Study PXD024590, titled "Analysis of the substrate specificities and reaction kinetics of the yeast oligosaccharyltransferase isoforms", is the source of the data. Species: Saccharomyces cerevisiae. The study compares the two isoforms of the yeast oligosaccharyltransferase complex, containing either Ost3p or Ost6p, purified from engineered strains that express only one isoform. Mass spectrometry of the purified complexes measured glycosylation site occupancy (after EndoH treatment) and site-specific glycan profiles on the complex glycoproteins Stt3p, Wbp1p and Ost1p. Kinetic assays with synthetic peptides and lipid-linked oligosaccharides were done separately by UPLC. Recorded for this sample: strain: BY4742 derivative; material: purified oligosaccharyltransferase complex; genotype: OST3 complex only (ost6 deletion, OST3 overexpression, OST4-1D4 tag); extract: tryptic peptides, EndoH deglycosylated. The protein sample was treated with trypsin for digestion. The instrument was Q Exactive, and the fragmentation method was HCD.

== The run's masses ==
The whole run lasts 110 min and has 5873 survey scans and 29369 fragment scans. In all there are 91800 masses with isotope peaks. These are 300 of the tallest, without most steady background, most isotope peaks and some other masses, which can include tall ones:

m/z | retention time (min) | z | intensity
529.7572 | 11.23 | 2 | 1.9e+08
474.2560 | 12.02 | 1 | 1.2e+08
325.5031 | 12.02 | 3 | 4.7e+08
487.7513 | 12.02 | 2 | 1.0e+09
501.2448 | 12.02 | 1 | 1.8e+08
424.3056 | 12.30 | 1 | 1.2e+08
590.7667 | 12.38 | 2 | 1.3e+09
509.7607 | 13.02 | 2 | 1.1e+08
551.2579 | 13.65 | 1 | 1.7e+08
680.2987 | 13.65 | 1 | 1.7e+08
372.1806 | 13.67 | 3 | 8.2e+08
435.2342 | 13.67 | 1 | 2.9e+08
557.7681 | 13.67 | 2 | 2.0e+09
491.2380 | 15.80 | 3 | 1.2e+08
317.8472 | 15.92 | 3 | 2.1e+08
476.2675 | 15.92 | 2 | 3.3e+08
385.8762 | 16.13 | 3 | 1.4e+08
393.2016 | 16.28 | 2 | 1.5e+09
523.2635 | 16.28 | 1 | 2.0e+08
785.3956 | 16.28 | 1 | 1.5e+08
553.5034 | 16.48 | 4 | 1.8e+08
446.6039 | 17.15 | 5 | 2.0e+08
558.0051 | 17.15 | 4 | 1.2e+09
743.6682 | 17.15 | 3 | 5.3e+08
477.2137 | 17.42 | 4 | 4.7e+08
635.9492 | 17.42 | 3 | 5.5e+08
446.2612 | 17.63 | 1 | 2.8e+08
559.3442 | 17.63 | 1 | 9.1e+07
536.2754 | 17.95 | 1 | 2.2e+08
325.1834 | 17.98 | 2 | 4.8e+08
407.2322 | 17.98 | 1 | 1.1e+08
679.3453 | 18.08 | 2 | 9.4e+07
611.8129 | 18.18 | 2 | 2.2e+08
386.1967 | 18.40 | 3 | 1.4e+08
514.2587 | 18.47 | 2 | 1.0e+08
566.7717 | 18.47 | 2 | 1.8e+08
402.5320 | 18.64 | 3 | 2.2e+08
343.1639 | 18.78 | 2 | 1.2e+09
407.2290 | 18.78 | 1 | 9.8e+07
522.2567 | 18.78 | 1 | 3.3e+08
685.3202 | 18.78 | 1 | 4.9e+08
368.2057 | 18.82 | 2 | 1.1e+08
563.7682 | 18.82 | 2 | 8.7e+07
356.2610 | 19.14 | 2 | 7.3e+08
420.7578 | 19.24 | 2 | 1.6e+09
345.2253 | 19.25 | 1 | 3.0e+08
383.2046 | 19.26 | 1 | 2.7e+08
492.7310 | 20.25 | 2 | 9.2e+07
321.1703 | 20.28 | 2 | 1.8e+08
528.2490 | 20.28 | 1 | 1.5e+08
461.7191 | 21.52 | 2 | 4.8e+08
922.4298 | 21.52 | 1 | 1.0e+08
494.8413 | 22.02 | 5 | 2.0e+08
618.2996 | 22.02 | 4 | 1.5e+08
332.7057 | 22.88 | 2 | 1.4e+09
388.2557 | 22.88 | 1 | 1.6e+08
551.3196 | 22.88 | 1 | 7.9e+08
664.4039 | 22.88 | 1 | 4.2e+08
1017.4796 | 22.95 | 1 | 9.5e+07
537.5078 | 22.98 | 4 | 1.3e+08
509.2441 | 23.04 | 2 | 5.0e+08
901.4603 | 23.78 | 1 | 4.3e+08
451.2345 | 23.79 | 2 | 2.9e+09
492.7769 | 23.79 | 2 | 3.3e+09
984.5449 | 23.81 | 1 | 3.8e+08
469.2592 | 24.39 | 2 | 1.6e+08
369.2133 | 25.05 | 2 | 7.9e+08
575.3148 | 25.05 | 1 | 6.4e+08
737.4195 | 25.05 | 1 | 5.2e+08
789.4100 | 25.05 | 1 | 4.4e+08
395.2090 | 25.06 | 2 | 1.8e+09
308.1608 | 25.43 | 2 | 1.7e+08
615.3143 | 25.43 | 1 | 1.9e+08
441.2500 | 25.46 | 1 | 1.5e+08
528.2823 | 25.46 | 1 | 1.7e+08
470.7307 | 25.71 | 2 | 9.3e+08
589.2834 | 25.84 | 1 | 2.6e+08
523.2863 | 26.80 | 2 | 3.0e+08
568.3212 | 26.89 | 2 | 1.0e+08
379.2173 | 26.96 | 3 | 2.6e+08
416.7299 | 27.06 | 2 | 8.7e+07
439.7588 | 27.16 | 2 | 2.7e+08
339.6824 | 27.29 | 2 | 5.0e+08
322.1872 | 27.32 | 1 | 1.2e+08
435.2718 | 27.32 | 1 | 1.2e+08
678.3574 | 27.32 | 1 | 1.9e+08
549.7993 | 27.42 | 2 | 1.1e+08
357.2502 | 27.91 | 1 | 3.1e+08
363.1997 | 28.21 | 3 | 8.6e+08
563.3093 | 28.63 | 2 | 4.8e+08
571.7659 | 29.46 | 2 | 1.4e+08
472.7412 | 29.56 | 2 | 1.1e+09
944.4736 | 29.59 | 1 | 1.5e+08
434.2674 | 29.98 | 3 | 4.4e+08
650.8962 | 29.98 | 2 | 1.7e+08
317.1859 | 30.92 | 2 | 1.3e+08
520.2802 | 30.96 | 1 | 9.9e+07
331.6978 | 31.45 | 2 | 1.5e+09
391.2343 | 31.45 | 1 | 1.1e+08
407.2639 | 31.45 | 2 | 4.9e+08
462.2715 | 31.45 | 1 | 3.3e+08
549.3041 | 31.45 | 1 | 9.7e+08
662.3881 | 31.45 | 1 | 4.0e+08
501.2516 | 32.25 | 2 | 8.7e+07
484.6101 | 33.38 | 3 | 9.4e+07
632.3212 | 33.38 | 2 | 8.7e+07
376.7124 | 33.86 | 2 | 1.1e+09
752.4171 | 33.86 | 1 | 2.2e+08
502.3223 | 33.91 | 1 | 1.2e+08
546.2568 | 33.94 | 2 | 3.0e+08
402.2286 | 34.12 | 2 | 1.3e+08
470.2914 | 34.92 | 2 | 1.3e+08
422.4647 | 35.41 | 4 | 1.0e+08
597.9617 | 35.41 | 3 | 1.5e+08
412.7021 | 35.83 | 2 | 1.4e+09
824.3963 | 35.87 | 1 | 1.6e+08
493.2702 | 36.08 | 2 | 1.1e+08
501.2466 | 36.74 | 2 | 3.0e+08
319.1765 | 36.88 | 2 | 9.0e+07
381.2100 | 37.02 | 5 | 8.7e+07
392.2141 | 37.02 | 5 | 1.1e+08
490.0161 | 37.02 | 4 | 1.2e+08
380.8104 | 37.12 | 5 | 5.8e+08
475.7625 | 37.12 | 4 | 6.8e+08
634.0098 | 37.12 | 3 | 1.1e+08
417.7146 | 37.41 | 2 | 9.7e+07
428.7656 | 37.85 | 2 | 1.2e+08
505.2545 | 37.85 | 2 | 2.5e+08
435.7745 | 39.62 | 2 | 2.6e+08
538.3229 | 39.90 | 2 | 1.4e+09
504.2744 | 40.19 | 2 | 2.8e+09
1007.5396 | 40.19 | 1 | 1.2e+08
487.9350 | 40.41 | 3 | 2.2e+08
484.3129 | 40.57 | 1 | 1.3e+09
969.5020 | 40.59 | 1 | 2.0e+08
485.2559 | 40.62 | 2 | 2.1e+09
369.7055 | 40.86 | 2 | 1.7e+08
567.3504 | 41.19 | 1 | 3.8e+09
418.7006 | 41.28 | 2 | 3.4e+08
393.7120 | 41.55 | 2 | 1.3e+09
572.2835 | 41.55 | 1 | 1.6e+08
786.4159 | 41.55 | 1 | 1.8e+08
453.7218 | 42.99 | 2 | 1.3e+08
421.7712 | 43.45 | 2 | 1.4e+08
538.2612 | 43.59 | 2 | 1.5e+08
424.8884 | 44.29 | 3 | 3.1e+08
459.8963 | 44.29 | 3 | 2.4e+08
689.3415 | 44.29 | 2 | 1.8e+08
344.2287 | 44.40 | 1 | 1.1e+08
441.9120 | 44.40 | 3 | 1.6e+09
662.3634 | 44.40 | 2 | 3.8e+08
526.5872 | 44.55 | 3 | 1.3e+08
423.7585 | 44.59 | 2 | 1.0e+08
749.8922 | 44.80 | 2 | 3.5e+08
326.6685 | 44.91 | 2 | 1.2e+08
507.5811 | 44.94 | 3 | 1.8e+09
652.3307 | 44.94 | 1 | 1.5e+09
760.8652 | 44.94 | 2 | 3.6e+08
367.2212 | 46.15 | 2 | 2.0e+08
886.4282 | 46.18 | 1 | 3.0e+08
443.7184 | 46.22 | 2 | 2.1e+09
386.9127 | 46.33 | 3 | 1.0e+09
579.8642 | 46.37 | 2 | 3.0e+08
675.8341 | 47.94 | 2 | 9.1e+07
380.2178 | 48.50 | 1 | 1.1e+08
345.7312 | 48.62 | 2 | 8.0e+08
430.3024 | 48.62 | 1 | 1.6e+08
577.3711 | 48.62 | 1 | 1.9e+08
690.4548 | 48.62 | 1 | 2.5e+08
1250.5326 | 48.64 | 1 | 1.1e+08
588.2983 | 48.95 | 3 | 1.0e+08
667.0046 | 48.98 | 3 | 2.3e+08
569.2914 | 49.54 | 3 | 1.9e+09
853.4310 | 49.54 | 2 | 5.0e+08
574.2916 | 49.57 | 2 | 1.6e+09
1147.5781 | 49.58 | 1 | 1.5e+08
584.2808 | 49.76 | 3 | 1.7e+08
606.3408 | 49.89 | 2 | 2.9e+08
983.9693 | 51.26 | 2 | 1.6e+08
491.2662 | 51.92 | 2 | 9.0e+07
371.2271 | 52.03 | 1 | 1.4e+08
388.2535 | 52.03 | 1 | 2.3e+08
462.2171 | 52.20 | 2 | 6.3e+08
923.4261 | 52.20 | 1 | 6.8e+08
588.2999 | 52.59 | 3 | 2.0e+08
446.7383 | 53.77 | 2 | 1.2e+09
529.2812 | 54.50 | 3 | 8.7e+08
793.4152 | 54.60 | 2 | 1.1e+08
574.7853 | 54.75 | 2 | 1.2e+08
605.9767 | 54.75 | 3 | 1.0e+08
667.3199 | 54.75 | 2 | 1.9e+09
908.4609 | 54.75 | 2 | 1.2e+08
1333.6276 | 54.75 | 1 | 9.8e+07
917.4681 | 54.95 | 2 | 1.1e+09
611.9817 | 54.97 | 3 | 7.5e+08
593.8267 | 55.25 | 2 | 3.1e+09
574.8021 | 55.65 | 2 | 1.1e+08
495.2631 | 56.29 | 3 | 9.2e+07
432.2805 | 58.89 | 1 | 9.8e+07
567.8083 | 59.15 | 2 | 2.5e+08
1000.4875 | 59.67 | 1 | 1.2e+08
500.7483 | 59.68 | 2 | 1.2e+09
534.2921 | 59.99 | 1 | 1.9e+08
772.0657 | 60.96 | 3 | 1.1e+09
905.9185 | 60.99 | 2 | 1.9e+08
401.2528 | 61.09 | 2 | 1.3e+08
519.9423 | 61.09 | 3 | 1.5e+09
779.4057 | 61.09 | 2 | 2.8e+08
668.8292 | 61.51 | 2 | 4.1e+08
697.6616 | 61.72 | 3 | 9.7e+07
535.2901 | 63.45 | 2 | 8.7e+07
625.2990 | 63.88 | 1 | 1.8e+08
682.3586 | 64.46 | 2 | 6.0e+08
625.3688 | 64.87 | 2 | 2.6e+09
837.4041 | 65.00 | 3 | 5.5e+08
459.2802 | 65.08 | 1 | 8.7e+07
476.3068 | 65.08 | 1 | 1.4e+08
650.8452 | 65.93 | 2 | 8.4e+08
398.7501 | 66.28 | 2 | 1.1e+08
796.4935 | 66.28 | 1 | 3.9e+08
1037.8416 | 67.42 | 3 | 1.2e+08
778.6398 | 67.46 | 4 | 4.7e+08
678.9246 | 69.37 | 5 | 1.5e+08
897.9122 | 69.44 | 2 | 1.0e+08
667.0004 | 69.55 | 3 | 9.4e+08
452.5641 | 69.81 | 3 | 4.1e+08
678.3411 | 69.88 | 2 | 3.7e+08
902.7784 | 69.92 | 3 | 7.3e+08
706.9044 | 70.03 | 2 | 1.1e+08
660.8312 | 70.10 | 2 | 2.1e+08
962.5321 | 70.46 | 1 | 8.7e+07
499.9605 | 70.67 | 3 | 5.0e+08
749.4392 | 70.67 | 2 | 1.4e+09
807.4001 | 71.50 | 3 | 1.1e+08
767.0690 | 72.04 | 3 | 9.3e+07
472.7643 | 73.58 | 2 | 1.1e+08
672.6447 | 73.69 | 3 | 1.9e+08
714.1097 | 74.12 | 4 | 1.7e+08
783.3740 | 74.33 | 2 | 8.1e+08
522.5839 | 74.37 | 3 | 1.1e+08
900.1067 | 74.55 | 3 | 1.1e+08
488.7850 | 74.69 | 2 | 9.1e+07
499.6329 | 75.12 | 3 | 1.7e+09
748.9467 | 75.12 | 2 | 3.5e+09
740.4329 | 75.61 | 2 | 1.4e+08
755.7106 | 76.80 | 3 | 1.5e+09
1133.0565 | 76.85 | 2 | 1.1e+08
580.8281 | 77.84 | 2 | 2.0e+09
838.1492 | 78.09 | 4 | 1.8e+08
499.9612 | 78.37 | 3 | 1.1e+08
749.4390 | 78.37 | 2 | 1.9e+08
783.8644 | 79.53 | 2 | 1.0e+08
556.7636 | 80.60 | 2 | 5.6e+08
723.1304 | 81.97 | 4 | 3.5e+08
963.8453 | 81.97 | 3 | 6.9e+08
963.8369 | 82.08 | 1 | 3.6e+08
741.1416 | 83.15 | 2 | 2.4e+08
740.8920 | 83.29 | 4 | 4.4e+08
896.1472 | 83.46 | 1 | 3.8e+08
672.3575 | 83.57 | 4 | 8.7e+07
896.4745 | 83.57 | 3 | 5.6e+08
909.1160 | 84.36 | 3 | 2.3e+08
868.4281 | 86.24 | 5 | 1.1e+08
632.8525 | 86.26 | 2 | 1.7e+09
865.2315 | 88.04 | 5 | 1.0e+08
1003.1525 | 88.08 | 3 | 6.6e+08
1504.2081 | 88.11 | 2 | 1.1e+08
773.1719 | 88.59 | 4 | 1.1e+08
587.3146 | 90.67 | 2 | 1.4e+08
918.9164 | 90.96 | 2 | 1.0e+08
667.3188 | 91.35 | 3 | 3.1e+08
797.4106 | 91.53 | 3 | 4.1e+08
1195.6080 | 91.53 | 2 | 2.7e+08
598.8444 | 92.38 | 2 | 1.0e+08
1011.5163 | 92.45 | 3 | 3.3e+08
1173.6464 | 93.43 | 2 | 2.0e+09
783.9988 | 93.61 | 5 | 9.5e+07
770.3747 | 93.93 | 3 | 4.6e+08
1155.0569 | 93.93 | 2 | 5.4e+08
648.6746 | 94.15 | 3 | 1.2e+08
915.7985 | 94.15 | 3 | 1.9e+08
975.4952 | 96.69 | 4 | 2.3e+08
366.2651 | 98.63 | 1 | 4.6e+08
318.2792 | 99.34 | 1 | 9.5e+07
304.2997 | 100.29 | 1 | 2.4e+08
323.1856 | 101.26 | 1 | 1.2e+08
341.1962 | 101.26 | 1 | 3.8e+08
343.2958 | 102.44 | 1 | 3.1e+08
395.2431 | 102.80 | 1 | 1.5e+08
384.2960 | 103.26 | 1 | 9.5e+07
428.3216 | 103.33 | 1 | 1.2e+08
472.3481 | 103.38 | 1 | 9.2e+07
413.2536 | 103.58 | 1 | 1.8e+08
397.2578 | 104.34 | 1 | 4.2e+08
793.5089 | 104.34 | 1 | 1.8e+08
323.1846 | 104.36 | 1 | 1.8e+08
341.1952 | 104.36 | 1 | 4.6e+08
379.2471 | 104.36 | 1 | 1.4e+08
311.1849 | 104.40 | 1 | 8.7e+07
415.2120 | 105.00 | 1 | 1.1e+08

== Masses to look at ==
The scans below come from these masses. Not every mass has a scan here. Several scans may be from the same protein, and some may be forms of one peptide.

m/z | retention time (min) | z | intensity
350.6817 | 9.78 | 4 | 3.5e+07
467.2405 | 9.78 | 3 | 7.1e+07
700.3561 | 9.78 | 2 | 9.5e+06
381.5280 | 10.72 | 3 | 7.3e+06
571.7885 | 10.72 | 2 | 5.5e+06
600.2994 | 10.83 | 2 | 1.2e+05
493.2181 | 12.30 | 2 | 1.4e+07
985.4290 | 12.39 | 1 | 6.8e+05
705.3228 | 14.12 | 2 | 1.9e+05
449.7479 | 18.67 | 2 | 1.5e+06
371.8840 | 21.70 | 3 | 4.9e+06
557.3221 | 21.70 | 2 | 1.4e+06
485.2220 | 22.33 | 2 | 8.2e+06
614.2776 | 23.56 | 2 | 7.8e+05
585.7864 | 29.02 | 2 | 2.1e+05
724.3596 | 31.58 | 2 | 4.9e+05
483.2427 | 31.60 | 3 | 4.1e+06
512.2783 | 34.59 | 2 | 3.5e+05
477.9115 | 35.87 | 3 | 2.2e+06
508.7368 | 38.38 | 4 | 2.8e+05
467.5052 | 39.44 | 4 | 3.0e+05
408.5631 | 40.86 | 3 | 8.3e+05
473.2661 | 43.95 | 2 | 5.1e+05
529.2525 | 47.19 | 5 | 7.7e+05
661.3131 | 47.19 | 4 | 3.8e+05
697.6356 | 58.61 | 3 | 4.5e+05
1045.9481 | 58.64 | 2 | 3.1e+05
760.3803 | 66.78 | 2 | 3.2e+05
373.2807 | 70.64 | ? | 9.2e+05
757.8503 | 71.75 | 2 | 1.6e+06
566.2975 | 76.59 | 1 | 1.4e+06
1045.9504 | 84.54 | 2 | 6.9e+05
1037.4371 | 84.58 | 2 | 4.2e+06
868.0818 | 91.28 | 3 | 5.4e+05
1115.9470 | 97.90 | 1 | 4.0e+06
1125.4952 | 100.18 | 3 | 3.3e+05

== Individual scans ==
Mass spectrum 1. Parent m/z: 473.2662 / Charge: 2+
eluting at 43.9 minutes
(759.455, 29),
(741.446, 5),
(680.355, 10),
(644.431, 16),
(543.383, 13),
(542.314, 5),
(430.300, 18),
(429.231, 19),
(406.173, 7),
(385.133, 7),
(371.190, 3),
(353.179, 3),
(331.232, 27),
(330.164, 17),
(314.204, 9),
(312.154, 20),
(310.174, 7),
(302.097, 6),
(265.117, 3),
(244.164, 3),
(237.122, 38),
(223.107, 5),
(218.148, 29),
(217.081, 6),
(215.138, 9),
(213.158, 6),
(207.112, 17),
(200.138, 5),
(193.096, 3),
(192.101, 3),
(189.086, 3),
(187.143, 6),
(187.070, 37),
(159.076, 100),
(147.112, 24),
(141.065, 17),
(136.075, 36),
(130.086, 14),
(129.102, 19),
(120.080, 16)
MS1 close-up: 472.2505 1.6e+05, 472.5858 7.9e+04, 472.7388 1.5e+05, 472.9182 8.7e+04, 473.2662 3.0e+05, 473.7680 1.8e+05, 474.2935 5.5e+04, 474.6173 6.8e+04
Shortlist:
#1 DADTLVIAK (confidence 99%)
Protein: Sterol esterase TGL1 (TGL1, P34163)
What each peak is:
ion	m/z
y1	147.112
y2	218.148
y3	331.232
y4	430.300
y5	543.383
y6	644.431
y7	759.455
b2	187.070
b3	302.097
y1-H2O	129.102
y1-NH3	130.086
y2-H2O	200.138
y3-NH3	314.204
y7-H2O	741.446
b4-H2O	385.133
a2	159.076
TL-CO internal	187.143
DT-CO internal	189.086
LV internal	213.158
TL internal	215.138
DT internal	217.081
DTL-H2O internal	312.154
DTL internal	330.164
DTLV internal	429.231

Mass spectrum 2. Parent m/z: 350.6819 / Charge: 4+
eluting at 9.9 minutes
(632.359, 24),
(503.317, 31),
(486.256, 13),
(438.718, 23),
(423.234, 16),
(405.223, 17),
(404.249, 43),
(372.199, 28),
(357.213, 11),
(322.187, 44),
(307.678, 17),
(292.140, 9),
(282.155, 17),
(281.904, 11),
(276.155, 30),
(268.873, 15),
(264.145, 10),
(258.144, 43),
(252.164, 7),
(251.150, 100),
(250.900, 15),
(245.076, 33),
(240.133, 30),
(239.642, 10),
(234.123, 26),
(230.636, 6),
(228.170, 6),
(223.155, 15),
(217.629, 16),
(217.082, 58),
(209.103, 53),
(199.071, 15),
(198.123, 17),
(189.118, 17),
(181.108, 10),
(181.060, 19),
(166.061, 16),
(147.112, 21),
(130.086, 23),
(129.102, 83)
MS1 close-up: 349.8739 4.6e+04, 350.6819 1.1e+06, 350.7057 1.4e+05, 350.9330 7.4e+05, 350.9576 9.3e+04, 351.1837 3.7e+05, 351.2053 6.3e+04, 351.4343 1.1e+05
Shortlist:
#1 LHATTDEEVKEK (confidence 99%)
Protein: mRNA export factor GLE2 (GLE2, P40066)
What each peak is:
ion	m/z
y1	147.112
y2	276.155
y3	404.249
y4	503.317
y4++	252.164
y5	632.359
y7++	438.718
b2	251.150
b3	322.187
b4	423.234
y1-H2O	129.102
y1-NH3	130.086
y2-H2O	258.144
y5-H2O++	307.678
y6-H2O++	372.199
b4-H2O	405.223
a2	223.155
HA-CO internal	181.108
TD-H2O internal	199.071
HA internal	209.103
TD internal	217.082
VK internal	228.170
DE internal	245.076
EVK internal	357.213
EEVK internal	486.256

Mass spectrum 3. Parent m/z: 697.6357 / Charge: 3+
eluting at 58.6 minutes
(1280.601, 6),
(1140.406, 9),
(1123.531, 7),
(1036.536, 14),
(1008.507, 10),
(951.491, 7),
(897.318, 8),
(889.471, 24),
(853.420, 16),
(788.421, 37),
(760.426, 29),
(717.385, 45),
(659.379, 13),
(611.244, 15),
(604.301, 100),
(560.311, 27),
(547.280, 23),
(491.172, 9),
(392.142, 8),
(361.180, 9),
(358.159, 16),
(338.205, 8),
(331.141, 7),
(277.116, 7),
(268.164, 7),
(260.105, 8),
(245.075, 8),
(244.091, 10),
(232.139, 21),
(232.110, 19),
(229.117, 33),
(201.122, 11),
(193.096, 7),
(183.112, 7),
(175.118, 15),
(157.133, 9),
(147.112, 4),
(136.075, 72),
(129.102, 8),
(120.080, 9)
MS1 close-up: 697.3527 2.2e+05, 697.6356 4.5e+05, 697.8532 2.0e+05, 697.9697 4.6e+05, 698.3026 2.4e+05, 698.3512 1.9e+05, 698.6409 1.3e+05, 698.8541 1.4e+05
Shortlist:
#1 C[+57.0215]VAC[+57.0215]YNEADGYAIGSVEGR (confidence 99%)
Protein: mRNA export factor GLE2 (GLE2, P40066)
What each peak is:
ion	m/z
y1	175.118
y2	232.139
y3	361.180
y5	547.280
y6	604.301
y7	717.385
y8	788.421
y9	951.491
y10	1008.507
y11	1123.531
b2	260.105
b3	331.141
b4	491.172
b7	897.318
b10	1140.406
a2	232.110
VE-CO internal	201.122
VE internal	229.117
NE internal	244.091
imm. Y	136.075

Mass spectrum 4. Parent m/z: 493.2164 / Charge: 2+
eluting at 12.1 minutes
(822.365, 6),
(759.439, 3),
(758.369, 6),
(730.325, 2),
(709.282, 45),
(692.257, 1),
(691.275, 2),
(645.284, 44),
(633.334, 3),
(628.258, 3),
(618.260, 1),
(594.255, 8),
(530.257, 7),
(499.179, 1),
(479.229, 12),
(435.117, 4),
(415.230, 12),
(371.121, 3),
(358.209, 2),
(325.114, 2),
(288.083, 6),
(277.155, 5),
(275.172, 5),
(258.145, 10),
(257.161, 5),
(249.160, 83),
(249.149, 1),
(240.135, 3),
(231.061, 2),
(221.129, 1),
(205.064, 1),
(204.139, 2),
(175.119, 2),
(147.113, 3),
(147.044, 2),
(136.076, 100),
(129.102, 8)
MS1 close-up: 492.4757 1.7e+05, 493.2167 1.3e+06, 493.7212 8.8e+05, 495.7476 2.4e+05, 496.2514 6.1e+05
Shortlist:
#1 YIDDGM[+15.9949]QK (confidence 99%)
Protein: mRNA export factor GLE2 (GLE2, P40066)
What each peak is:
ion	m/z
y1	147.113
y2	275.172
y4	479.229
y5	594.255
y6	709.282
y7	822.365
b2	277.155
y1-H2O	129.102
y2-H2O	257.161
y2-NH3	258.145
y3-CH4SO	358.209
y4-CH4SO	415.230
y5-CH4SO	530.257
y6-CH4SO	645.284
y6-H2O	691.275
y6-NH3	692.257
y7-CH4SO	758.369
a2	249.160
GM[+15.9949] internal	205.064
DD internal	231.061
DDG internal	288.083
DDGM[+15.9949] internal	435.117
imm. Y	136.076

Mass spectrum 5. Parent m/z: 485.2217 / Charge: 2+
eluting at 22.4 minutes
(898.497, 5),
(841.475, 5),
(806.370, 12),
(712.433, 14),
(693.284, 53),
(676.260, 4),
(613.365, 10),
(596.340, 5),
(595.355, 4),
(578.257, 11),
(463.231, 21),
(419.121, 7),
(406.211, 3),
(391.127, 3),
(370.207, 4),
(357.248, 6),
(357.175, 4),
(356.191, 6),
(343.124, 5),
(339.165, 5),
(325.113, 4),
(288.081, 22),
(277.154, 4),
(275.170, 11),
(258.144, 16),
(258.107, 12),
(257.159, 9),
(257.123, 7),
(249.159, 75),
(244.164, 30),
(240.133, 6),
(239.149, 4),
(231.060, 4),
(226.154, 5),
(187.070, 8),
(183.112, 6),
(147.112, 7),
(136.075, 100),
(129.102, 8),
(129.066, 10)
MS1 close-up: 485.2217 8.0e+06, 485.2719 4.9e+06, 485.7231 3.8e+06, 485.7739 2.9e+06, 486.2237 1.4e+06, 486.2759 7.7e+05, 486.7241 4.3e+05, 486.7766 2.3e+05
Against scan 4, this peptide measures about 15.99 Da lighter. Recurring here: that scan's b2, y1 and y2. Moved by the same mass: scan 4's y4 to 463.231, y5 to 578.257, y6 to 693.284, y7 to 806.370.
Shortlist:
#1 YIDDGMQK (confidence 99%)
Protein: mRNA export factor GLE2 (GLE2, P40066)
What each peak is:
ion	m/z
y1	147.112
y2	275.170
y3	406.211
y4	463.231
y5	578.257
y6	693.284
y7	806.370
b2	277.154
y1-H2O	129.102
y2-H2O	257.159
y2-NH3	258.144
y6-NH3	676.260
a2	249.159
DD internal	231.060
DDG internal	288.081
DDGM internal	419.121
imm. Y	136.075
Apparently also in the isolation window: AGEVQQLPK, charge 2, m/z 485.27; its peaks: b2 129.066, y2 244.164, b3 258.107, b4 357.175, y3 357.248, y5 613.365, y6 712.433, y7 841.475, y8 898.497

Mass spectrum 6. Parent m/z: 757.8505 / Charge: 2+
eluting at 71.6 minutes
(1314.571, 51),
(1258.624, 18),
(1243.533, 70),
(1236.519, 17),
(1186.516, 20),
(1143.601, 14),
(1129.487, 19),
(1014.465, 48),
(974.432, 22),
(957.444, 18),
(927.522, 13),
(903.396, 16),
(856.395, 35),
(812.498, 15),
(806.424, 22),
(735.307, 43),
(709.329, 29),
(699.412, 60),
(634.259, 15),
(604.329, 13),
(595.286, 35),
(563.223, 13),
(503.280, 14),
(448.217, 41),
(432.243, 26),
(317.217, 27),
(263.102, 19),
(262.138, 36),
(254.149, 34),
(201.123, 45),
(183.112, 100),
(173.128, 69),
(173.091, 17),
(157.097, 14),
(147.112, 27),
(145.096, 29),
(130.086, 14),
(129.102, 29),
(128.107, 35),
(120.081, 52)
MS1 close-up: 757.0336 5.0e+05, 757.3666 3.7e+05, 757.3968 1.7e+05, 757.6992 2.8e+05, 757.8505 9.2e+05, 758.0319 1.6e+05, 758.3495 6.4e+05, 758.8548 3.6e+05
Shortlist:
#1 VTAGGDGTFNFWDK (confidence 99%)
Protein: mRNA export factor GLE2 (GLE2, P40066)
What each peak is:
ion	m/z
y1	147.112
y2	262.138
y3	448.217
y4	595.286
y5	709.329
y6	856.395
y7	957.444
y8	1014.465
y9	1129.487
y10	1186.516
y11	1243.533
y12	1314.571
b2	201.123
y1-H2O	129.102
y1-NH3	130.086
b2-H2O	183.112
b3-H2O	254.149
b12-NH3	1236.519
a2	173.128
TA-CO internal	145.096
TA internal	173.091
NFWD internal	563.223
imm. F	120.081

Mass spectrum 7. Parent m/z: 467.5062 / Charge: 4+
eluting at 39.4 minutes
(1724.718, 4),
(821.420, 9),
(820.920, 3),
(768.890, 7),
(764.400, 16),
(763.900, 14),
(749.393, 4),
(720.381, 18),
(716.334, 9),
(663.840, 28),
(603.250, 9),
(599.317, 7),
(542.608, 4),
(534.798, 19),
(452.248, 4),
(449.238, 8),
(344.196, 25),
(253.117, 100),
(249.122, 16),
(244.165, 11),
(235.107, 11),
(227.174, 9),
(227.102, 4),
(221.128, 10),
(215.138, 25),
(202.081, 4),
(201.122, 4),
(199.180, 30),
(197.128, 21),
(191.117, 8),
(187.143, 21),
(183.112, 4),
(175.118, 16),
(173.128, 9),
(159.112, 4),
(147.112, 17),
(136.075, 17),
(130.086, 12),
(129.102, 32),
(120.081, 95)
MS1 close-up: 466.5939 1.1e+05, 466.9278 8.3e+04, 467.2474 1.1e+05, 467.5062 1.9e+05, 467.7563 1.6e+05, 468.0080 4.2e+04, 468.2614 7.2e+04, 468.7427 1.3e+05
Shortlist:
#1 LINSLEEHLREETKR (confidence 99%)
Protein: Clathrin coat assembly protein AP180B (YAP1802, P53309)
What each peak is:
ion	m/z
y1	175.118
y8++	534.798
y9++	599.317
y10++	663.840
y11++	720.381
y12++	763.900
y13++	820.920
b2	227.174
a2	199.180
y12++ 13C	764.400

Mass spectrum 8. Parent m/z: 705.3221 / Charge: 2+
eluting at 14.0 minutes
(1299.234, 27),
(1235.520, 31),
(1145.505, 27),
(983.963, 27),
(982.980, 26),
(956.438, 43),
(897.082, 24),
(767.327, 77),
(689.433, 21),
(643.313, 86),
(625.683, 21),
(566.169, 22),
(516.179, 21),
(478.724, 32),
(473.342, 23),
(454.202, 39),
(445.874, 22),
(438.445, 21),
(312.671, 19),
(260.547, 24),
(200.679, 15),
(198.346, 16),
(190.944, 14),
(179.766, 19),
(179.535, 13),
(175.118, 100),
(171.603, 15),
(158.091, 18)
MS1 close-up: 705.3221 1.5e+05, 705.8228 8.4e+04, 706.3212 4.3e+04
Shortlist:
#1 [-17.0265]-QRGEPSEPQQDR (confidence 90%)
Protein: Clathrin coat assembly protein AP180B (YAP1802, P53309)
What each peak is:
ion	m/z
y1	175.118
y5	643.313
y8	956.438
y8++	478.724
b4	454.202
b7	767.327
b11	1235.520
y1-NH3	158.091

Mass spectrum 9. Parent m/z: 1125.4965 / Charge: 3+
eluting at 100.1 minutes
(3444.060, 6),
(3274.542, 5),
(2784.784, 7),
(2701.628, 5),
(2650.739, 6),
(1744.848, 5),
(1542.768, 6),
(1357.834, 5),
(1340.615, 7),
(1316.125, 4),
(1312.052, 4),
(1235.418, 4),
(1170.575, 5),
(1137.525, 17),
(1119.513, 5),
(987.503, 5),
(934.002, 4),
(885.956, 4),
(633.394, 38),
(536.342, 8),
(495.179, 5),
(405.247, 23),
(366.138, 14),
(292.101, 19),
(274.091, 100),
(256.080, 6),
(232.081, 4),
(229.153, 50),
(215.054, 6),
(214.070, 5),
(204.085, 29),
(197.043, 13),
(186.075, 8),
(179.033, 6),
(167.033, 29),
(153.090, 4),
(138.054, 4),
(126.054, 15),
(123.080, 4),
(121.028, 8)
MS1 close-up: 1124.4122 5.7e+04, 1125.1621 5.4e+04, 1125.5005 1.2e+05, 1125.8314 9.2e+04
Shortlist: unidentified

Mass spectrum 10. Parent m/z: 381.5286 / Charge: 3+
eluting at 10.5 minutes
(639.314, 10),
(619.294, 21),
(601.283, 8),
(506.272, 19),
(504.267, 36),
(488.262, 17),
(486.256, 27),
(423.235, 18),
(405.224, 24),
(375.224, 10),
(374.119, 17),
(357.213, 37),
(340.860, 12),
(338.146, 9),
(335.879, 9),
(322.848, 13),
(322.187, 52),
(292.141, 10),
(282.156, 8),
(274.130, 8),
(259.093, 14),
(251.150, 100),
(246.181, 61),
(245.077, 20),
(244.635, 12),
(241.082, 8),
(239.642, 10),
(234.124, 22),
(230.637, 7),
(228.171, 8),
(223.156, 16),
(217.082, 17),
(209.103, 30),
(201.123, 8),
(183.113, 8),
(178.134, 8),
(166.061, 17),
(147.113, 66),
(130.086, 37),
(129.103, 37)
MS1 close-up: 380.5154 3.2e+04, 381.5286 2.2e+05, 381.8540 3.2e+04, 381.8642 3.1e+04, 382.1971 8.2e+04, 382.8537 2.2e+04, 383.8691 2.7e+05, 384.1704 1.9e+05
Against scan 2, this peptide measures about 257.13 Da lighter. Recurring here: scan 2's b2, b3, b4 and y1. Shifted by that mass: scan 2's y4 to 246.181 (y2 here), y5 to 375.224 (y3 here).
Shortlist:
#1 LHATTDEEVK (confidence 99%)
Protein: mRNA export factor GLE2 (GLE2, P40066)
What each peak is:
ion	m/z
y1	147.113
y2	246.181
y3	375.224
y4	504.267
y5	619.294
b2	251.150
b3	322.187
b4	423.235
b6	639.314
y1-H2O	129.103
y1-NH3	130.086
y2-H2O	228.171
y3-H2O	357.213
y4-H2O	486.256
y5-H2O	601.283
b4-H2O	405.224
b5-H2O	506.272
a2	223.156
HA internal	209.103
TD internal	217.082
EE-H2O internal	241.082
DE internal	245.077
EE internal	259.093
DEE internal	374.119

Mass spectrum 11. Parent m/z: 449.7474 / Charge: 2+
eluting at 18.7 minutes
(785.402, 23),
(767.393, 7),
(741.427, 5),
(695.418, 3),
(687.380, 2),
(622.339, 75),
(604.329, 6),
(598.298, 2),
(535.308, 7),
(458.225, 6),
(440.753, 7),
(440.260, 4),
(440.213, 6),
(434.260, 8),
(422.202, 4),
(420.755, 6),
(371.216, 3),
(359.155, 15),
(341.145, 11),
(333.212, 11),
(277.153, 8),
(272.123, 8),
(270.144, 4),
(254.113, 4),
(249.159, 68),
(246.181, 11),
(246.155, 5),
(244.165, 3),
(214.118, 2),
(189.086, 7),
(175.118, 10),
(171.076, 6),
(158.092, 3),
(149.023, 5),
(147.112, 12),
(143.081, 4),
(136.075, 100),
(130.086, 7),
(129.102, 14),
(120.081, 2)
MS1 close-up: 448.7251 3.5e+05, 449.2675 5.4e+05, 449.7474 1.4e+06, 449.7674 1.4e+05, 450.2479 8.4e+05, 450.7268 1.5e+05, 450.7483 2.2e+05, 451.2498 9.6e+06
Shortlist:
#1 LYSTTSVK (confidence 99%)
Protein: Sterol esterase TGL1 (TGL1, P34163)
What each peak is:
ion	m/z
y1	147.112
y2	246.181
y3	333.212
y4	434.260
y5	535.308
y6	622.339
y7	785.402
b2	277.153
y1-H2O	129.102
y1-NH3	130.086
y6-H2O	604.329
y7-H2O	767.393
a2	249.159
ST-H2O internal	171.076
ST internal	189.086
imm. Y	136.075

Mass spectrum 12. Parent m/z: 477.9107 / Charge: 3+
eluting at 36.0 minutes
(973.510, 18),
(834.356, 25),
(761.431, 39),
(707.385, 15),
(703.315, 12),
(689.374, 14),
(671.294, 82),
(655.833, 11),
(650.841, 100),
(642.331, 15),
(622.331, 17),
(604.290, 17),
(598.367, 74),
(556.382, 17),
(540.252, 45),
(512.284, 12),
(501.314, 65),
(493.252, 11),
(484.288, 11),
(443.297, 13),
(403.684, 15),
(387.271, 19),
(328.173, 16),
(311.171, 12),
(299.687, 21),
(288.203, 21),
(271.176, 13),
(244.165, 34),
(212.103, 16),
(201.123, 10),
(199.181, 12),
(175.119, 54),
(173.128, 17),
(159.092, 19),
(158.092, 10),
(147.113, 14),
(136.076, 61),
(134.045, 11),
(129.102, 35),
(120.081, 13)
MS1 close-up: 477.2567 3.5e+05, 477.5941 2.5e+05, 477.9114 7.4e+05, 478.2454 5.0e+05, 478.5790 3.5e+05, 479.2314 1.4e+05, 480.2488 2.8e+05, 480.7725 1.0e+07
Shortlist:
#1 MGNRPDYPNVIR (confidence 99%)
Protein: mRNA export factor GLE2 (GLE2, P40066)
What each peak is:
ion	m/z
y1	175.119
y2	288.203
y3	387.271
y4	501.314
y5	598.367
y5++	299.687
y6	761.431
y8	973.510
y10++	622.331
y11++	650.841
b6	671.294
b7	834.356
y1-NH3	158.092
y2-NH3	271.176
y4-NH3	484.288
y11-NH3++	642.331
PN internal	212.103
PNV internal	311.171
GNR internal	328.173
imm. Y	136.076

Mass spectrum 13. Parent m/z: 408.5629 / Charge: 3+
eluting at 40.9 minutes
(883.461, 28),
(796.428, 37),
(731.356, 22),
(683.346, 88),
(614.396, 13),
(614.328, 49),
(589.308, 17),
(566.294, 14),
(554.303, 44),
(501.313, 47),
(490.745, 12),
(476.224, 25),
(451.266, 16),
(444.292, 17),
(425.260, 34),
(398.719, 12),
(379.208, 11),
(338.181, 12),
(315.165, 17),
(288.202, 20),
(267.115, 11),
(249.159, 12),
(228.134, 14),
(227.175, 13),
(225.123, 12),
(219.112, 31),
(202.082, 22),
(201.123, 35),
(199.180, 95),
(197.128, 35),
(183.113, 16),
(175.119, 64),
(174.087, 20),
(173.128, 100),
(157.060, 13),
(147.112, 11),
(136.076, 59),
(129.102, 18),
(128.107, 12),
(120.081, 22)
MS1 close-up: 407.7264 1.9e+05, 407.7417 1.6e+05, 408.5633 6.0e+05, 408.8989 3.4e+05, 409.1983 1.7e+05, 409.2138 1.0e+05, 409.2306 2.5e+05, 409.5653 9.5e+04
Against scan 7, this peptide measures about 643.33 Da lighter. Recurring here: that scan's b2 and y1. Shifted by that mass, divided by the ion's charge: scan 7's y11++ to 398.719 (y6++ here).
Shortlist:
#1 LINSLEEHLR (confidence 99%)
Protein: Clathrin coat assembly protein AP180B (YAP1802, P53309)
What each peak is:
ion	m/z
y1	175.119
y2	288.202
y3	425.260
y4	554.303
y5	683.346
y6	796.428
y6++	398.719
y7	883.461
b2	227.175
y8-NH3++	490.745
a2	199.180
INS internal	315.165

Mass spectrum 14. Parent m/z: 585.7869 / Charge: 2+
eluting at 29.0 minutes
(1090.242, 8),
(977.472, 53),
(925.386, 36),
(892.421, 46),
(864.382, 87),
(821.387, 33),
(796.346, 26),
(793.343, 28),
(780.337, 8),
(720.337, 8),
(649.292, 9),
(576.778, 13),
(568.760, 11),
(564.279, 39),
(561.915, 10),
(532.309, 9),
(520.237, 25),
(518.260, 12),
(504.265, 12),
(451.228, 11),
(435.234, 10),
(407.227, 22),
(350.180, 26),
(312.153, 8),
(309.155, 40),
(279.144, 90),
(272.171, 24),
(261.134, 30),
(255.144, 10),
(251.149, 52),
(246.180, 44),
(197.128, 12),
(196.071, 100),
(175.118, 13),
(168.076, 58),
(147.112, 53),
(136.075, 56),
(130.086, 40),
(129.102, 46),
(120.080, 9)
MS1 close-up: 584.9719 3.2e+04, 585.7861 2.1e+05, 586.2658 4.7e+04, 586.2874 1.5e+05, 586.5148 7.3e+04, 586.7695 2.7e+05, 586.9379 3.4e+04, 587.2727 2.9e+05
Against scan 10, this peptide measures about 28.00 Da heavier. The peaks in common include scan 10's y1, y2 and y4. Moved by the same mass: that scan's b2 to 279.144, b3 to 350.180, b4 to 451.228.
Shortlist:
#1 [+27.9949]-LHATTDEEVK (confidence 85%)
Protein: mRNA export factor GLE2 (GLE2, P40066)
What each peak is:
ion	m/z
y1	147.112
y2	246.180
y4	504.265
y6	720.337
y7	821.387
y8	892.421
b2	279.144
b3	350.180
b4	451.228
b7	796.346
b8	925.386
y1-H2O	129.102
y1-NH3	130.086
b2-H2O	261.134
b6-H2O	649.292
a2	251.149
precursor-H2O++	576.778

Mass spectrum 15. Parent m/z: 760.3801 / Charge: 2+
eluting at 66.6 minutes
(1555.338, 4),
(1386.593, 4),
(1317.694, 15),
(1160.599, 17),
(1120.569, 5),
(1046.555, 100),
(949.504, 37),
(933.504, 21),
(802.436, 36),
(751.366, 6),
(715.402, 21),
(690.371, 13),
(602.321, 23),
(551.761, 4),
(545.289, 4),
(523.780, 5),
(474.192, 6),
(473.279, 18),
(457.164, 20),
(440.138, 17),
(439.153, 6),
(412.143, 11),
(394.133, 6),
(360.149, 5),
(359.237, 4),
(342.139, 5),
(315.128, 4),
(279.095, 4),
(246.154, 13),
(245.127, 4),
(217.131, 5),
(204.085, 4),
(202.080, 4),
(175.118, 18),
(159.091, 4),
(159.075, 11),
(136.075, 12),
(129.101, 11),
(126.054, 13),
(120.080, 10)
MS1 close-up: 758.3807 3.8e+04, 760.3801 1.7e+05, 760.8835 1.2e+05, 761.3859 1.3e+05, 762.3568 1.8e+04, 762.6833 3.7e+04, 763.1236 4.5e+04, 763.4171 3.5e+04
Shortlist:
#1 TGSNNPFSLENIAR (confidence 99%)
Protein: Clathrin coat assembly protein AP180B (YAP1802, P53309)
What each peak is:
ion	m/z
y1	175.118
y2	246.154
y3	359.237
y4	473.279
y5	602.321
y6	715.402
y7	802.436
y8	949.504
y9	1046.555
y9++	523.780
y10	1160.599
b2	159.075
b4	360.149
b5	474.192
b4-H2O	342.139
b5-NH3	457.164
precursor-H2O++	751.366
SN internal	202.080
PF-CO internal	217.131
PF internal	245.127
imm. F	120.080

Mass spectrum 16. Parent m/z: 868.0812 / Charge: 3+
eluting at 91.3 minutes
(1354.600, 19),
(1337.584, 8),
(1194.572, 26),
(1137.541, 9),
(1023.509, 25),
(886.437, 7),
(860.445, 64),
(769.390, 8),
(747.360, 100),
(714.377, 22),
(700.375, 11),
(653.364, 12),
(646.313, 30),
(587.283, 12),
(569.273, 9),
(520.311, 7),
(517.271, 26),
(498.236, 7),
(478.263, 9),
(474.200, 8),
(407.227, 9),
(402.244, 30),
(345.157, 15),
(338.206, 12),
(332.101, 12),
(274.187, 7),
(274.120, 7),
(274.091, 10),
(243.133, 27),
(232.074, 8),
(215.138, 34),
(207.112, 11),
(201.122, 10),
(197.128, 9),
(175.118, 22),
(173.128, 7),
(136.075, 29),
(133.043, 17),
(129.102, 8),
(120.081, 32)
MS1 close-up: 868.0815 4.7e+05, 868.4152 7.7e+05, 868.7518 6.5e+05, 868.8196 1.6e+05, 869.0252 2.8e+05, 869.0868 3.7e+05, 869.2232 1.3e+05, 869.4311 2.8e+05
Shortlist:
#1 EILC[+57.0215]ALSLNSFC[+57.0215]GNYITEDQVR (confidence 99%)
Protein: C-22 sterol desaturase ERG5 (ERG5, P54781)
What each peak is:
ion	m/z
y1	175.118
y2	274.187
y3	402.244
y4	517.271
y5	646.313
y6	747.360
y7	860.445
y8	1023.509
y9	1137.541
y9++	569.273
y10	1194.572
y11	1354.600
b2	243.133
b5	587.283
y11-NH3	1337.584
b3-H2O	338.206
b4-H2O	498.236
b7-H2O	769.390
a2	215.138
LS-CO internal	173.128
LS internal	201.122
C[+57.0215]A internal	232.074
LC[+57.0215] internal	274.120
C[+57.0215]GN internal	332.101
LC[+57.0215]A internal	345.157
imm. F	120.081
imm. C(cam)	133.043
imm. Y	136.075

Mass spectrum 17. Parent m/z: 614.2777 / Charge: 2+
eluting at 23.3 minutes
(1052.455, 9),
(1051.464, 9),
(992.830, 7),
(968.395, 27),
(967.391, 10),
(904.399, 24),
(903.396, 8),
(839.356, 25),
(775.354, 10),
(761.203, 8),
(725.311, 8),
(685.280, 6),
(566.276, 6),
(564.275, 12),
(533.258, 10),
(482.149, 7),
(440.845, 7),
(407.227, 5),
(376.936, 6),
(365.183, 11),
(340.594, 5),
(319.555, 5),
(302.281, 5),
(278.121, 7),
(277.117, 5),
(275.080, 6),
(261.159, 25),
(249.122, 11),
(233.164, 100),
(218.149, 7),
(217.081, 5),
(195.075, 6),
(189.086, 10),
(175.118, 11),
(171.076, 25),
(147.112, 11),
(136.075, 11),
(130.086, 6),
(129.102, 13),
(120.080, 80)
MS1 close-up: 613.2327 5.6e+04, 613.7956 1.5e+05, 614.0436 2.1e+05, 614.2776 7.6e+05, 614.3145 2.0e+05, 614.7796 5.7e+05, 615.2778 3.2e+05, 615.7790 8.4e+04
Shortlist:
#1 IFENC[+57.0215]AQM[+15.9949]AK (confidence 99%)
Protein: C-22 sterol desaturase ERG5 (ERG5, P54781)
What each peak is:
ion	m/z
y1	147.112
y2	218.149
y3	365.183
y5	564.275
y8	967.391
b2	261.159
y1-H2O	129.102
y1-NH3	130.086
y8-CH4SO	903.396
a2	233.164
FE-CO internal	249.122
NC[+57.0215] internal	275.080
FE internal	277.117
imm. F	120.080

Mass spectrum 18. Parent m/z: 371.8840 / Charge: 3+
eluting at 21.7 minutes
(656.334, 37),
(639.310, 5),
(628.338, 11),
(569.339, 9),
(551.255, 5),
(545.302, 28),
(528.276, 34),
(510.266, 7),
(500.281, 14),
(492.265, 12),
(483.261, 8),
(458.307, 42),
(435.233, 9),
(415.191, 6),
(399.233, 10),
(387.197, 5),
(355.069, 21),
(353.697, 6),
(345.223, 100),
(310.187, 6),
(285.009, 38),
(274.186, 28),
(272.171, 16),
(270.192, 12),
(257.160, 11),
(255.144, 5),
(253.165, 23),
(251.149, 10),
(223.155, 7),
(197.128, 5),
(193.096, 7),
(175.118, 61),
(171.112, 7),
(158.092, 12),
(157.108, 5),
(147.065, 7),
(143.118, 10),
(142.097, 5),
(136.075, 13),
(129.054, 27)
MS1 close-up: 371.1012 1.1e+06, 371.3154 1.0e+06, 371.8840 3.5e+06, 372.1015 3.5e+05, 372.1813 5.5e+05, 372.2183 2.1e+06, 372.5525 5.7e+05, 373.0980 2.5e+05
Shortlist:
#1 IREEQLAVR (confidence 99%)
Protein: C-22 sterol desaturase ERG5 (ERG5, P54781)
What each peak is:
ion	m/z
y1	175.118
y2	274.186
y3	345.223
y4	458.307
b2	270.192
b3	399.233
b4	528.276
b5	656.334
y1-H2O	157.108
y1-NH3	158.092
y2-NH3	257.160
y5-NH3	569.339
y8-NH3++	492.265
b2-NH3	253.165
b4-H2O	510.266
b5-NH3	639.310
a4	500.281
a5	628.338
AV-CO internal	143.118
AV internal	171.112
REE internal	415.191

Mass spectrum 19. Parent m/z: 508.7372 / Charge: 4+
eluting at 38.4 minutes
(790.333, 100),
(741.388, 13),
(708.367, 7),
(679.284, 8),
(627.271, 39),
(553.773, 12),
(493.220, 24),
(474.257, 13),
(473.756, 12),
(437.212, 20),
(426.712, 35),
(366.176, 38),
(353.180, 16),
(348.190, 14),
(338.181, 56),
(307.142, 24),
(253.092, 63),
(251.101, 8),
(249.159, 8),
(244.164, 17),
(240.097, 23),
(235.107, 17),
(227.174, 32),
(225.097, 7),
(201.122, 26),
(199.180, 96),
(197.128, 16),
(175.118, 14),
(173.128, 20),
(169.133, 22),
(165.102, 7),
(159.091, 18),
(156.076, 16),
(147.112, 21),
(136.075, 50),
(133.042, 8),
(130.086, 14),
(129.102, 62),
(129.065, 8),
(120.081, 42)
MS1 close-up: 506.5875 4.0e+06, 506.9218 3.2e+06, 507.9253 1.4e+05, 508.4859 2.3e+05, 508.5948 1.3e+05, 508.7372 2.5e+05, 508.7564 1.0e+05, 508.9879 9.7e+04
Shortlist:
#1 DHIAAGGKPVC[+57.0215]VM[+15.9949]DAWC[+57.0215]K selected as M+1 (confidence 99%)
Protein: C-22 sterol desaturase ERG5 (ERG5, P54781)
What each peak is:
ion	m/z
y1	147.112
y2	307.142
y3	493.220
y5	679.284
b2	253.092
b3	366.176
b4	437.212
b10++	473.756
b11++	553.773
y1-H2O	129.102
y1-NH3	130.086
a2	225.097
a3	338.181
imm. C(cam)	133.042
imm. W	159.091
b10++ 13C	474.257

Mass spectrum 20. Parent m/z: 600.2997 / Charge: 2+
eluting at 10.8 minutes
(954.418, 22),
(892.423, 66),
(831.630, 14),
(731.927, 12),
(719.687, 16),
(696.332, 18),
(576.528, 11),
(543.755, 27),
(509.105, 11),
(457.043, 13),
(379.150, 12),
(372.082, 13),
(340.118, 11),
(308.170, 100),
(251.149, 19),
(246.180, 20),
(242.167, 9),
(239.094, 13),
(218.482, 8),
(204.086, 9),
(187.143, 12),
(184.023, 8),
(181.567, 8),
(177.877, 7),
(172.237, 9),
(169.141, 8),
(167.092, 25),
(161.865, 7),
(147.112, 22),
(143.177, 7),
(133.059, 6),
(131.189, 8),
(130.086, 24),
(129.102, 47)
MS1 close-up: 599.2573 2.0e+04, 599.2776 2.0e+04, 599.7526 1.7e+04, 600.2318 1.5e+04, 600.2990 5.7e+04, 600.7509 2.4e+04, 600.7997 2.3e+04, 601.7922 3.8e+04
Shortlist:
#1 LH[+57.0215]ATTDEEVK (confidence 40%)
Protein: mRNA export factor GLE2 (GLE2, P40066), if the peptide is right
What each peak is:
ion	m/z
y1	147.112
y2	246.180
y8	892.423
y9++	543.755
b2	308.170
b6	696.332
b8	954.418
y1-H2O	129.102
y1-NH3	130.086

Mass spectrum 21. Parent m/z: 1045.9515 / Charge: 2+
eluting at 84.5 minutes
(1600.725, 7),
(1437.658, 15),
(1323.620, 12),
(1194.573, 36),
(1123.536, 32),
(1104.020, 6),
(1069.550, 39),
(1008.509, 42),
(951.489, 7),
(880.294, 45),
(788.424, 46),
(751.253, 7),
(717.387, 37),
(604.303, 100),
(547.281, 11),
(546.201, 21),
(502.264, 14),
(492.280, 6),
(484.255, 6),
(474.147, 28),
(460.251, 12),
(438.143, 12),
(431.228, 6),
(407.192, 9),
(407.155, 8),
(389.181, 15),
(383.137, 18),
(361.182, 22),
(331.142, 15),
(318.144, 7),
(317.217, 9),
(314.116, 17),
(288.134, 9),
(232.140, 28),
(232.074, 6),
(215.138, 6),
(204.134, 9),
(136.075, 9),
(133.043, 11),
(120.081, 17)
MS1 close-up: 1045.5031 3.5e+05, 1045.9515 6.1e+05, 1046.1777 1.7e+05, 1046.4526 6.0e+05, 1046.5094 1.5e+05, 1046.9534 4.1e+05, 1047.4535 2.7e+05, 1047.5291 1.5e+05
The same neutral mass as scan 3, in a different charge state, but 26 min later. Recurring here: scan 3's y3, y5, y6, y7, y8, y9, y10 and y11.
Shortlist:
#1 C[+57.0215]VAC[+57.0215]YNEADGYAIGSVEGR (confidence 99%)
Protein: mRNA export factor GLE2 (GLE2, P40066)
What each peak is:
ion	m/z
y2	232.140
y3	361.182
y4	460.251
y5	547.281
y6	604.303
y7	717.387
y8	788.424
y9	951.489
y10	1008.509
y11	1123.536
y12	1194.573
y13	1323.620
y14	1437.658
y15	1600.725
b3	331.142
b6-NH3	751.253
b7-NH3	880.294
a1	133.043
AC[+57.0215] internal	232.074
YNE internal	407.155
C[+57.0215]YN internal	438.143
imm. Y	136.075

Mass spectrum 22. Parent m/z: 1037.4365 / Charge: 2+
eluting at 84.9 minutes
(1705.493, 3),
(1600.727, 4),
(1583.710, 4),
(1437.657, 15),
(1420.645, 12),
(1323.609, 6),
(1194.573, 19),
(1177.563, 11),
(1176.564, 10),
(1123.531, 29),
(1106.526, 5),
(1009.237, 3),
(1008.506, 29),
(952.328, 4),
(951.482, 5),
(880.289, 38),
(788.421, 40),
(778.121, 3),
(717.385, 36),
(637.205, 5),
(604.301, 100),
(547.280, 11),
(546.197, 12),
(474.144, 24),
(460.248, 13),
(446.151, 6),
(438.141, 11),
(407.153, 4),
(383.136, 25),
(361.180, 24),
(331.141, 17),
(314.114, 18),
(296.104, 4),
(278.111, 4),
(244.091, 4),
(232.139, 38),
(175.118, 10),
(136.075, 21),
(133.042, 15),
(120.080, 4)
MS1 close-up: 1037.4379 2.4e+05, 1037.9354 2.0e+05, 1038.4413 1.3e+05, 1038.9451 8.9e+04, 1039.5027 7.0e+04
Compared with scan 3, this peptide measures about 17.03 Da lighter. Shared peaks include scan 3's y3, y5, y6, y7, y8, y9, y10 and y11. Shifted by that mass: scan 3's b3 to 314.114, b4 to 474.144, b7 to 880.289.
Shortlist:
#1 C[+39.9949]VAC[+57.0215]YNEADGYAIGSVEGR (confidence 70%)
Protein: mRNA export factor GLE2 (GLE2, P40066), if the peptide is right
What each peak is:
ion	m/z
y1	175.118
y2	232.139
y3	361.180
y4	460.248
y5	547.280
y6	604.301
y7	717.385
y8	788.421
y9	951.482
y10	1008.506
y11	1123.531
y12	1194.573
y13	1323.609
y14	1437.657
y15	1600.727
b3	314.114
b4	474.144
b5	637.205
b7	880.289
y12-H2O	1176.564
b3-H2O	296.104
a4	446.151
NE internal	244.091
YN internal	278.111
VAC[+57.0215] internal	331.141
YNE internal	407.153
C[+57.0215]YN internal	438.141
imm. C(cam)	133.042
imm. Y	136.075
y12-H2O 13C	1177.563

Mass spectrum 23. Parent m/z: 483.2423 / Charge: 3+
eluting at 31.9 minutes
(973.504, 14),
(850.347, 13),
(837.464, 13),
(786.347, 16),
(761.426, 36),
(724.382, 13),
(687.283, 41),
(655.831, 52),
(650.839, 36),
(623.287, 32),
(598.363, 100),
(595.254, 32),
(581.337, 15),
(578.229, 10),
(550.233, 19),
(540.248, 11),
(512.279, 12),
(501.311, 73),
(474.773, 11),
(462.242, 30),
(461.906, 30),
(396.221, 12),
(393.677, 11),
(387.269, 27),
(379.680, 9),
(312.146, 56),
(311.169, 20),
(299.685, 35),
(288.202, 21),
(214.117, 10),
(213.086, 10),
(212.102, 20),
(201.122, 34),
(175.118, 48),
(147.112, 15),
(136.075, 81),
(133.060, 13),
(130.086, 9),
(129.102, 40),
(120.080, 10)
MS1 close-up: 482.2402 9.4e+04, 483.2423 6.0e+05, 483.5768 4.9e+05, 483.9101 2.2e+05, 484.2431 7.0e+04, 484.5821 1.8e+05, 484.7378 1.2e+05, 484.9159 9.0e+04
Relative to scan 12, the neutral mass is about 15.99 Da heavier. Shared peaks include scan 12's y2, y3, y4, y5, y5++, y6, y8 and y11++. Shifted by that mass: scan 12's b6 to 687.283, b7 to 850.347.
Shortlist:
#1 M[+15.9949]GNRPDYPNVIR (confidence 99%)
Protein: mRNA export factor GLE2 (GLE2, P40066)
What each peak is:
ion	m/z
y1	175.118
y2	288.202
y3	387.269
y4	501.311
y5	598.363
y5++	299.685
y6	761.426
y8	973.504
y11++	650.839
b6	687.283
b7	850.347
y5-NH3	581.337
b6-CH4SO	623.287
b7-CH4SO	786.347
precursor-CH4SO+++	461.906
PN internal	212.102
PD internal	213.086
NV internal	214.117
PNV internal	311.169
imm. Y	136.075
precursor-CH4SO+++ 13C	462.242

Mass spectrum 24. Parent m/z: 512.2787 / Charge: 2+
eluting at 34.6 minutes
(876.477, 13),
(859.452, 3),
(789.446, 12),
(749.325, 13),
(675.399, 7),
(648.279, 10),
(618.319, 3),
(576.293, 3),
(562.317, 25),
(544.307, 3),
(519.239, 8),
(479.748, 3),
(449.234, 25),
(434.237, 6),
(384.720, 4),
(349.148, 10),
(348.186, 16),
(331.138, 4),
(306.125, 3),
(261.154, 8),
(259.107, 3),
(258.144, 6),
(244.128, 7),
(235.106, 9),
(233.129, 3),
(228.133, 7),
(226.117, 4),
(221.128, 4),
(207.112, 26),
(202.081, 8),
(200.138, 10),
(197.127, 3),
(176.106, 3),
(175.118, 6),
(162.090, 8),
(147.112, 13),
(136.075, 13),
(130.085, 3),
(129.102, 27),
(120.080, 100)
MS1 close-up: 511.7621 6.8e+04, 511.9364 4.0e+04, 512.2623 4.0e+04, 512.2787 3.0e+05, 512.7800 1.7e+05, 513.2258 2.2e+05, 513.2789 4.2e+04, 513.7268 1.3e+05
Shortlist:
#1 FSNIITSNK (confidence 99%)
Protein: Lysine-specific permease (LYP1, P32487)
What each peak is:
ion	m/z
y1	147.112
y2	261.154
y3	348.186
y4	449.234
y5	562.317
y6	675.399
y7	789.446
y8	876.477
b2	235.106
b3	349.148
y1-H2O	129.102
y1-NH3	130.085
y2-NH3	244.128
y5-H2O	544.307
y8-NH3	859.452
b3-H2O	331.138
a2	207.112
NI-CO internal	200.138
SN internal	202.081
NI internal	228.133
imm. F	120.080

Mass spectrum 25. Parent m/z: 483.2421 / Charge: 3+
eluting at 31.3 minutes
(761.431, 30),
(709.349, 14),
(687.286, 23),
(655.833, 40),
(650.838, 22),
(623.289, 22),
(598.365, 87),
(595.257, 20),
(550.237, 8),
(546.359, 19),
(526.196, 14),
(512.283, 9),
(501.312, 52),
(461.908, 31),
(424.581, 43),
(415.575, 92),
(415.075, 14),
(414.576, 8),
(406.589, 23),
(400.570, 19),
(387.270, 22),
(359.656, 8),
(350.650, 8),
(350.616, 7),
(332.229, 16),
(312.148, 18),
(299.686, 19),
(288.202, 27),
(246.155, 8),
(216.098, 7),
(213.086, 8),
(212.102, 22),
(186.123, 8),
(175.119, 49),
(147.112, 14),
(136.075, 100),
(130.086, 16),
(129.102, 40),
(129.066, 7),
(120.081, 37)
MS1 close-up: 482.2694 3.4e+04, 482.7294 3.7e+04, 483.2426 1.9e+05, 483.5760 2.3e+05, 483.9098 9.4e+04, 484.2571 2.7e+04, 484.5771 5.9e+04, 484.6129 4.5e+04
The same precursor as scan 23. The peaks in common include that scan's y1, y2, y3, y4, y5, y5++, y6 and y11++.
Shortlist:
#1 M[+15.9949]GNRPDYPNVIR (confidence 99%)
Protein: mRNA export factor GLE2 (GLE2, P40066)
What each peak is:
ion	m/z
y1	175.119
y2	288.202
y3	387.270
y4	501.312
y5	598.365
y5++	299.686
y6	761.431
y11++	650.838
b6	687.286
b6-CH4SO	623.289
precursor-CH4SO+++	461.908
PN internal	212.102
PD internal	213.086
imm. Y	136.075

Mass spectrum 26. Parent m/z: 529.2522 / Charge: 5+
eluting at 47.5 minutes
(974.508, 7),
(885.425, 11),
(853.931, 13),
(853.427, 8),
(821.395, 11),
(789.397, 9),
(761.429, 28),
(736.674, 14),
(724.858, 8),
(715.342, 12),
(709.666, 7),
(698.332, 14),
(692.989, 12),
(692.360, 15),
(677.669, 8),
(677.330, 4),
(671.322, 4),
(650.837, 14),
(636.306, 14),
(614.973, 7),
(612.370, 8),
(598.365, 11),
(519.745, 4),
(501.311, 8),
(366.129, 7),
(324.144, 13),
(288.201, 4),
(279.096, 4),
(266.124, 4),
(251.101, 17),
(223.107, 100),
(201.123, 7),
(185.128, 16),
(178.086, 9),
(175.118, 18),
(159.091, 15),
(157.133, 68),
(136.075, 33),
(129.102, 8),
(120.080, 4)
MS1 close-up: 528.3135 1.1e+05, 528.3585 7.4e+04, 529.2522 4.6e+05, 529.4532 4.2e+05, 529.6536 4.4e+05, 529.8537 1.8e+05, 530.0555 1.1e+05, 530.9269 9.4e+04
Compared with scan 23, the neutral mass is about 1194.52 Da heavier. Recurring here: scan 23's y1, y2, y4, y5, y6 and y11++.
Shortlist:
#1 ALSYDWHQGHM[+15.9949]GNRPDYPNVIR (confidence 99%)
Protein: mRNA export factor GLE2 (GLE2, P40066)
What each peak is:
ion	m/z
y1	175.118
y2	288.201
y4	501.311
y5	598.365
y6	761.429
y11++	650.837
y14++	821.395
y15++	885.425
y16+++	636.306
y17+++	698.332
y18+++	736.674
b2	185.128
y14-CH4SO++	789.397
y15-CH4SO++	853.427
a2	157.133
LS internal	201.123
SY-CO internal	223.107
SY internal	251.101
HQ internal	266.124
YD internal	279.096
WH internal	324.144
SYD internal	366.129
imm. Y	136.075
imm. W	159.091
y15-CH4SO++ 13C	853.931

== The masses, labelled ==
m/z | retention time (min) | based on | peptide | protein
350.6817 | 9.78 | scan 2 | LHATTDEEVKEK | GLE2
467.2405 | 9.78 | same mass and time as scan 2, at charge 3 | LHATTDEEVKEK | GLE2
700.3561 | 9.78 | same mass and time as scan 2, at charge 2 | LHATTDEEVKEK | GLE2
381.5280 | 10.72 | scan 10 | LHATTDEEVK | GLE2
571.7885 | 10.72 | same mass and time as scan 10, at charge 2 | LHATTDEEVK | GLE2
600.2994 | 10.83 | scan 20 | LH[+57.0215]ATTDEEVK (only a guess) | GLE2, if the peptide is right
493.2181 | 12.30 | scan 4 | YIDDGM[+15.9949]QK | GLE2
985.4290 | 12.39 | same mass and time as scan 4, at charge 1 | YIDDGM[+15.9949]QK | GLE2
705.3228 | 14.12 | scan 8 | [-17.0265]-QRGEPSEPQQDR | YAP1802
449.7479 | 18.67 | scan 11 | LYSTTSVK | TGL1
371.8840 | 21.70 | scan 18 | IREEQLAVR | ERG5
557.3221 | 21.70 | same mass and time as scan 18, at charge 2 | IREEQLAVR | ERG5
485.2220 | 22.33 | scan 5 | YIDDGMQK | GLE2
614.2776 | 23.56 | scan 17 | IFENC[+57.0215]AQM[+15.9949]AK | ERG5
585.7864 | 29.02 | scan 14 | [+27.9949]-LHATTDEEVK | GLE2
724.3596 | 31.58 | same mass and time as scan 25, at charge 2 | M[+15.9949]GNRPDYPNVIR | GLE2
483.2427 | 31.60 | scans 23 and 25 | M[+15.9949]GNRPDYPNVIR | GLE2
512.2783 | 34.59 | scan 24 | FSNIITSNK | LYP1
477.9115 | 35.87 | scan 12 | MGNRPDYPNVIR | GLE2
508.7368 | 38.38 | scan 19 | DHIAAGGKPVC[+57.0215]VM[+15.9949]DAWC[+57.0215]K selected as M+1 | ERG5
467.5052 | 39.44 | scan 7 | LINSLEEHLREETKR | YAP1802
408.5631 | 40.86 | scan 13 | LINSLEEHLR | YAP1802
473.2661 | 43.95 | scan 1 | DADTLVIAK | TGL1
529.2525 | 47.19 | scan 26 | ALSYDWHQGHM[+15.9949]GNRPDYPNVIR | GLE2
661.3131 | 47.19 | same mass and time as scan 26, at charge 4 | ALSYDWHQGHM[+15.9949]GNRPDYPNVIR | GLE2
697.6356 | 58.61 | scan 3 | C[+57.0215]VAC[+57.0215]YNEADGYAIGSVEGR | GLE2
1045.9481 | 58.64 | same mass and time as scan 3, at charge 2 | C[+57.0215]VAC[+57.0215]YNEADGYAIGSVEGR | GLE2
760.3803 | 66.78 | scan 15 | TGSNNPFSLENIAR | YAP1802
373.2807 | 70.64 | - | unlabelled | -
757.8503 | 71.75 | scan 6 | VTAGGDGTFNFWDK | GLE2
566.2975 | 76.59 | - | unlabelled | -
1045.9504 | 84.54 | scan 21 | C[+57.0215]VAC[+57.0215]YNEADGYAIGSVEGR | GLE2
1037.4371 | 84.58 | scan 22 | C[+39.9949]VAC[+57.0215]YNEADGYAIGSVEGR (uncertain) | GLE2, if the peptide is right
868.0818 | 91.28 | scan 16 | EILC[+57.0215]ALSLNSFC[+57.0215]GNYITEDQVR | ERG5
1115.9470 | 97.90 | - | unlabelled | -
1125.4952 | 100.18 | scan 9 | unlabelled | -

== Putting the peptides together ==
- Scans 1 and 11: 2 peptides of Sterol esterase TGL1 (TGL1, P34163). These scans cover residues 308-315 and 404-412 of its 548 residues.
- Scans 2, 3, 4, 5, 6, 10, 12, 14, 21, 23, 25 and 26: 7 peptides of mRNA export factor GLE2 (GLE2, P40066). These scans cover residues 213-231, 236-243, 285-298 and 329-362 of its 365 residues. Scans 20 and 22 may belong here too.
- Scans 7, 8, 13 and 15: 4 peptides of Clathrin coat assembly protein AP180B (YAP1802, P53309). These scans cover residues 255-281 and 449-462 of its 568 residues.
- Scans 16, 17, 18 and 19: 4 peptides of C-22 sterol desaturase ERG5 (ERG5, P54781). These scans cover residues 213-234, 274-301 and 362-370 of its 538 residues.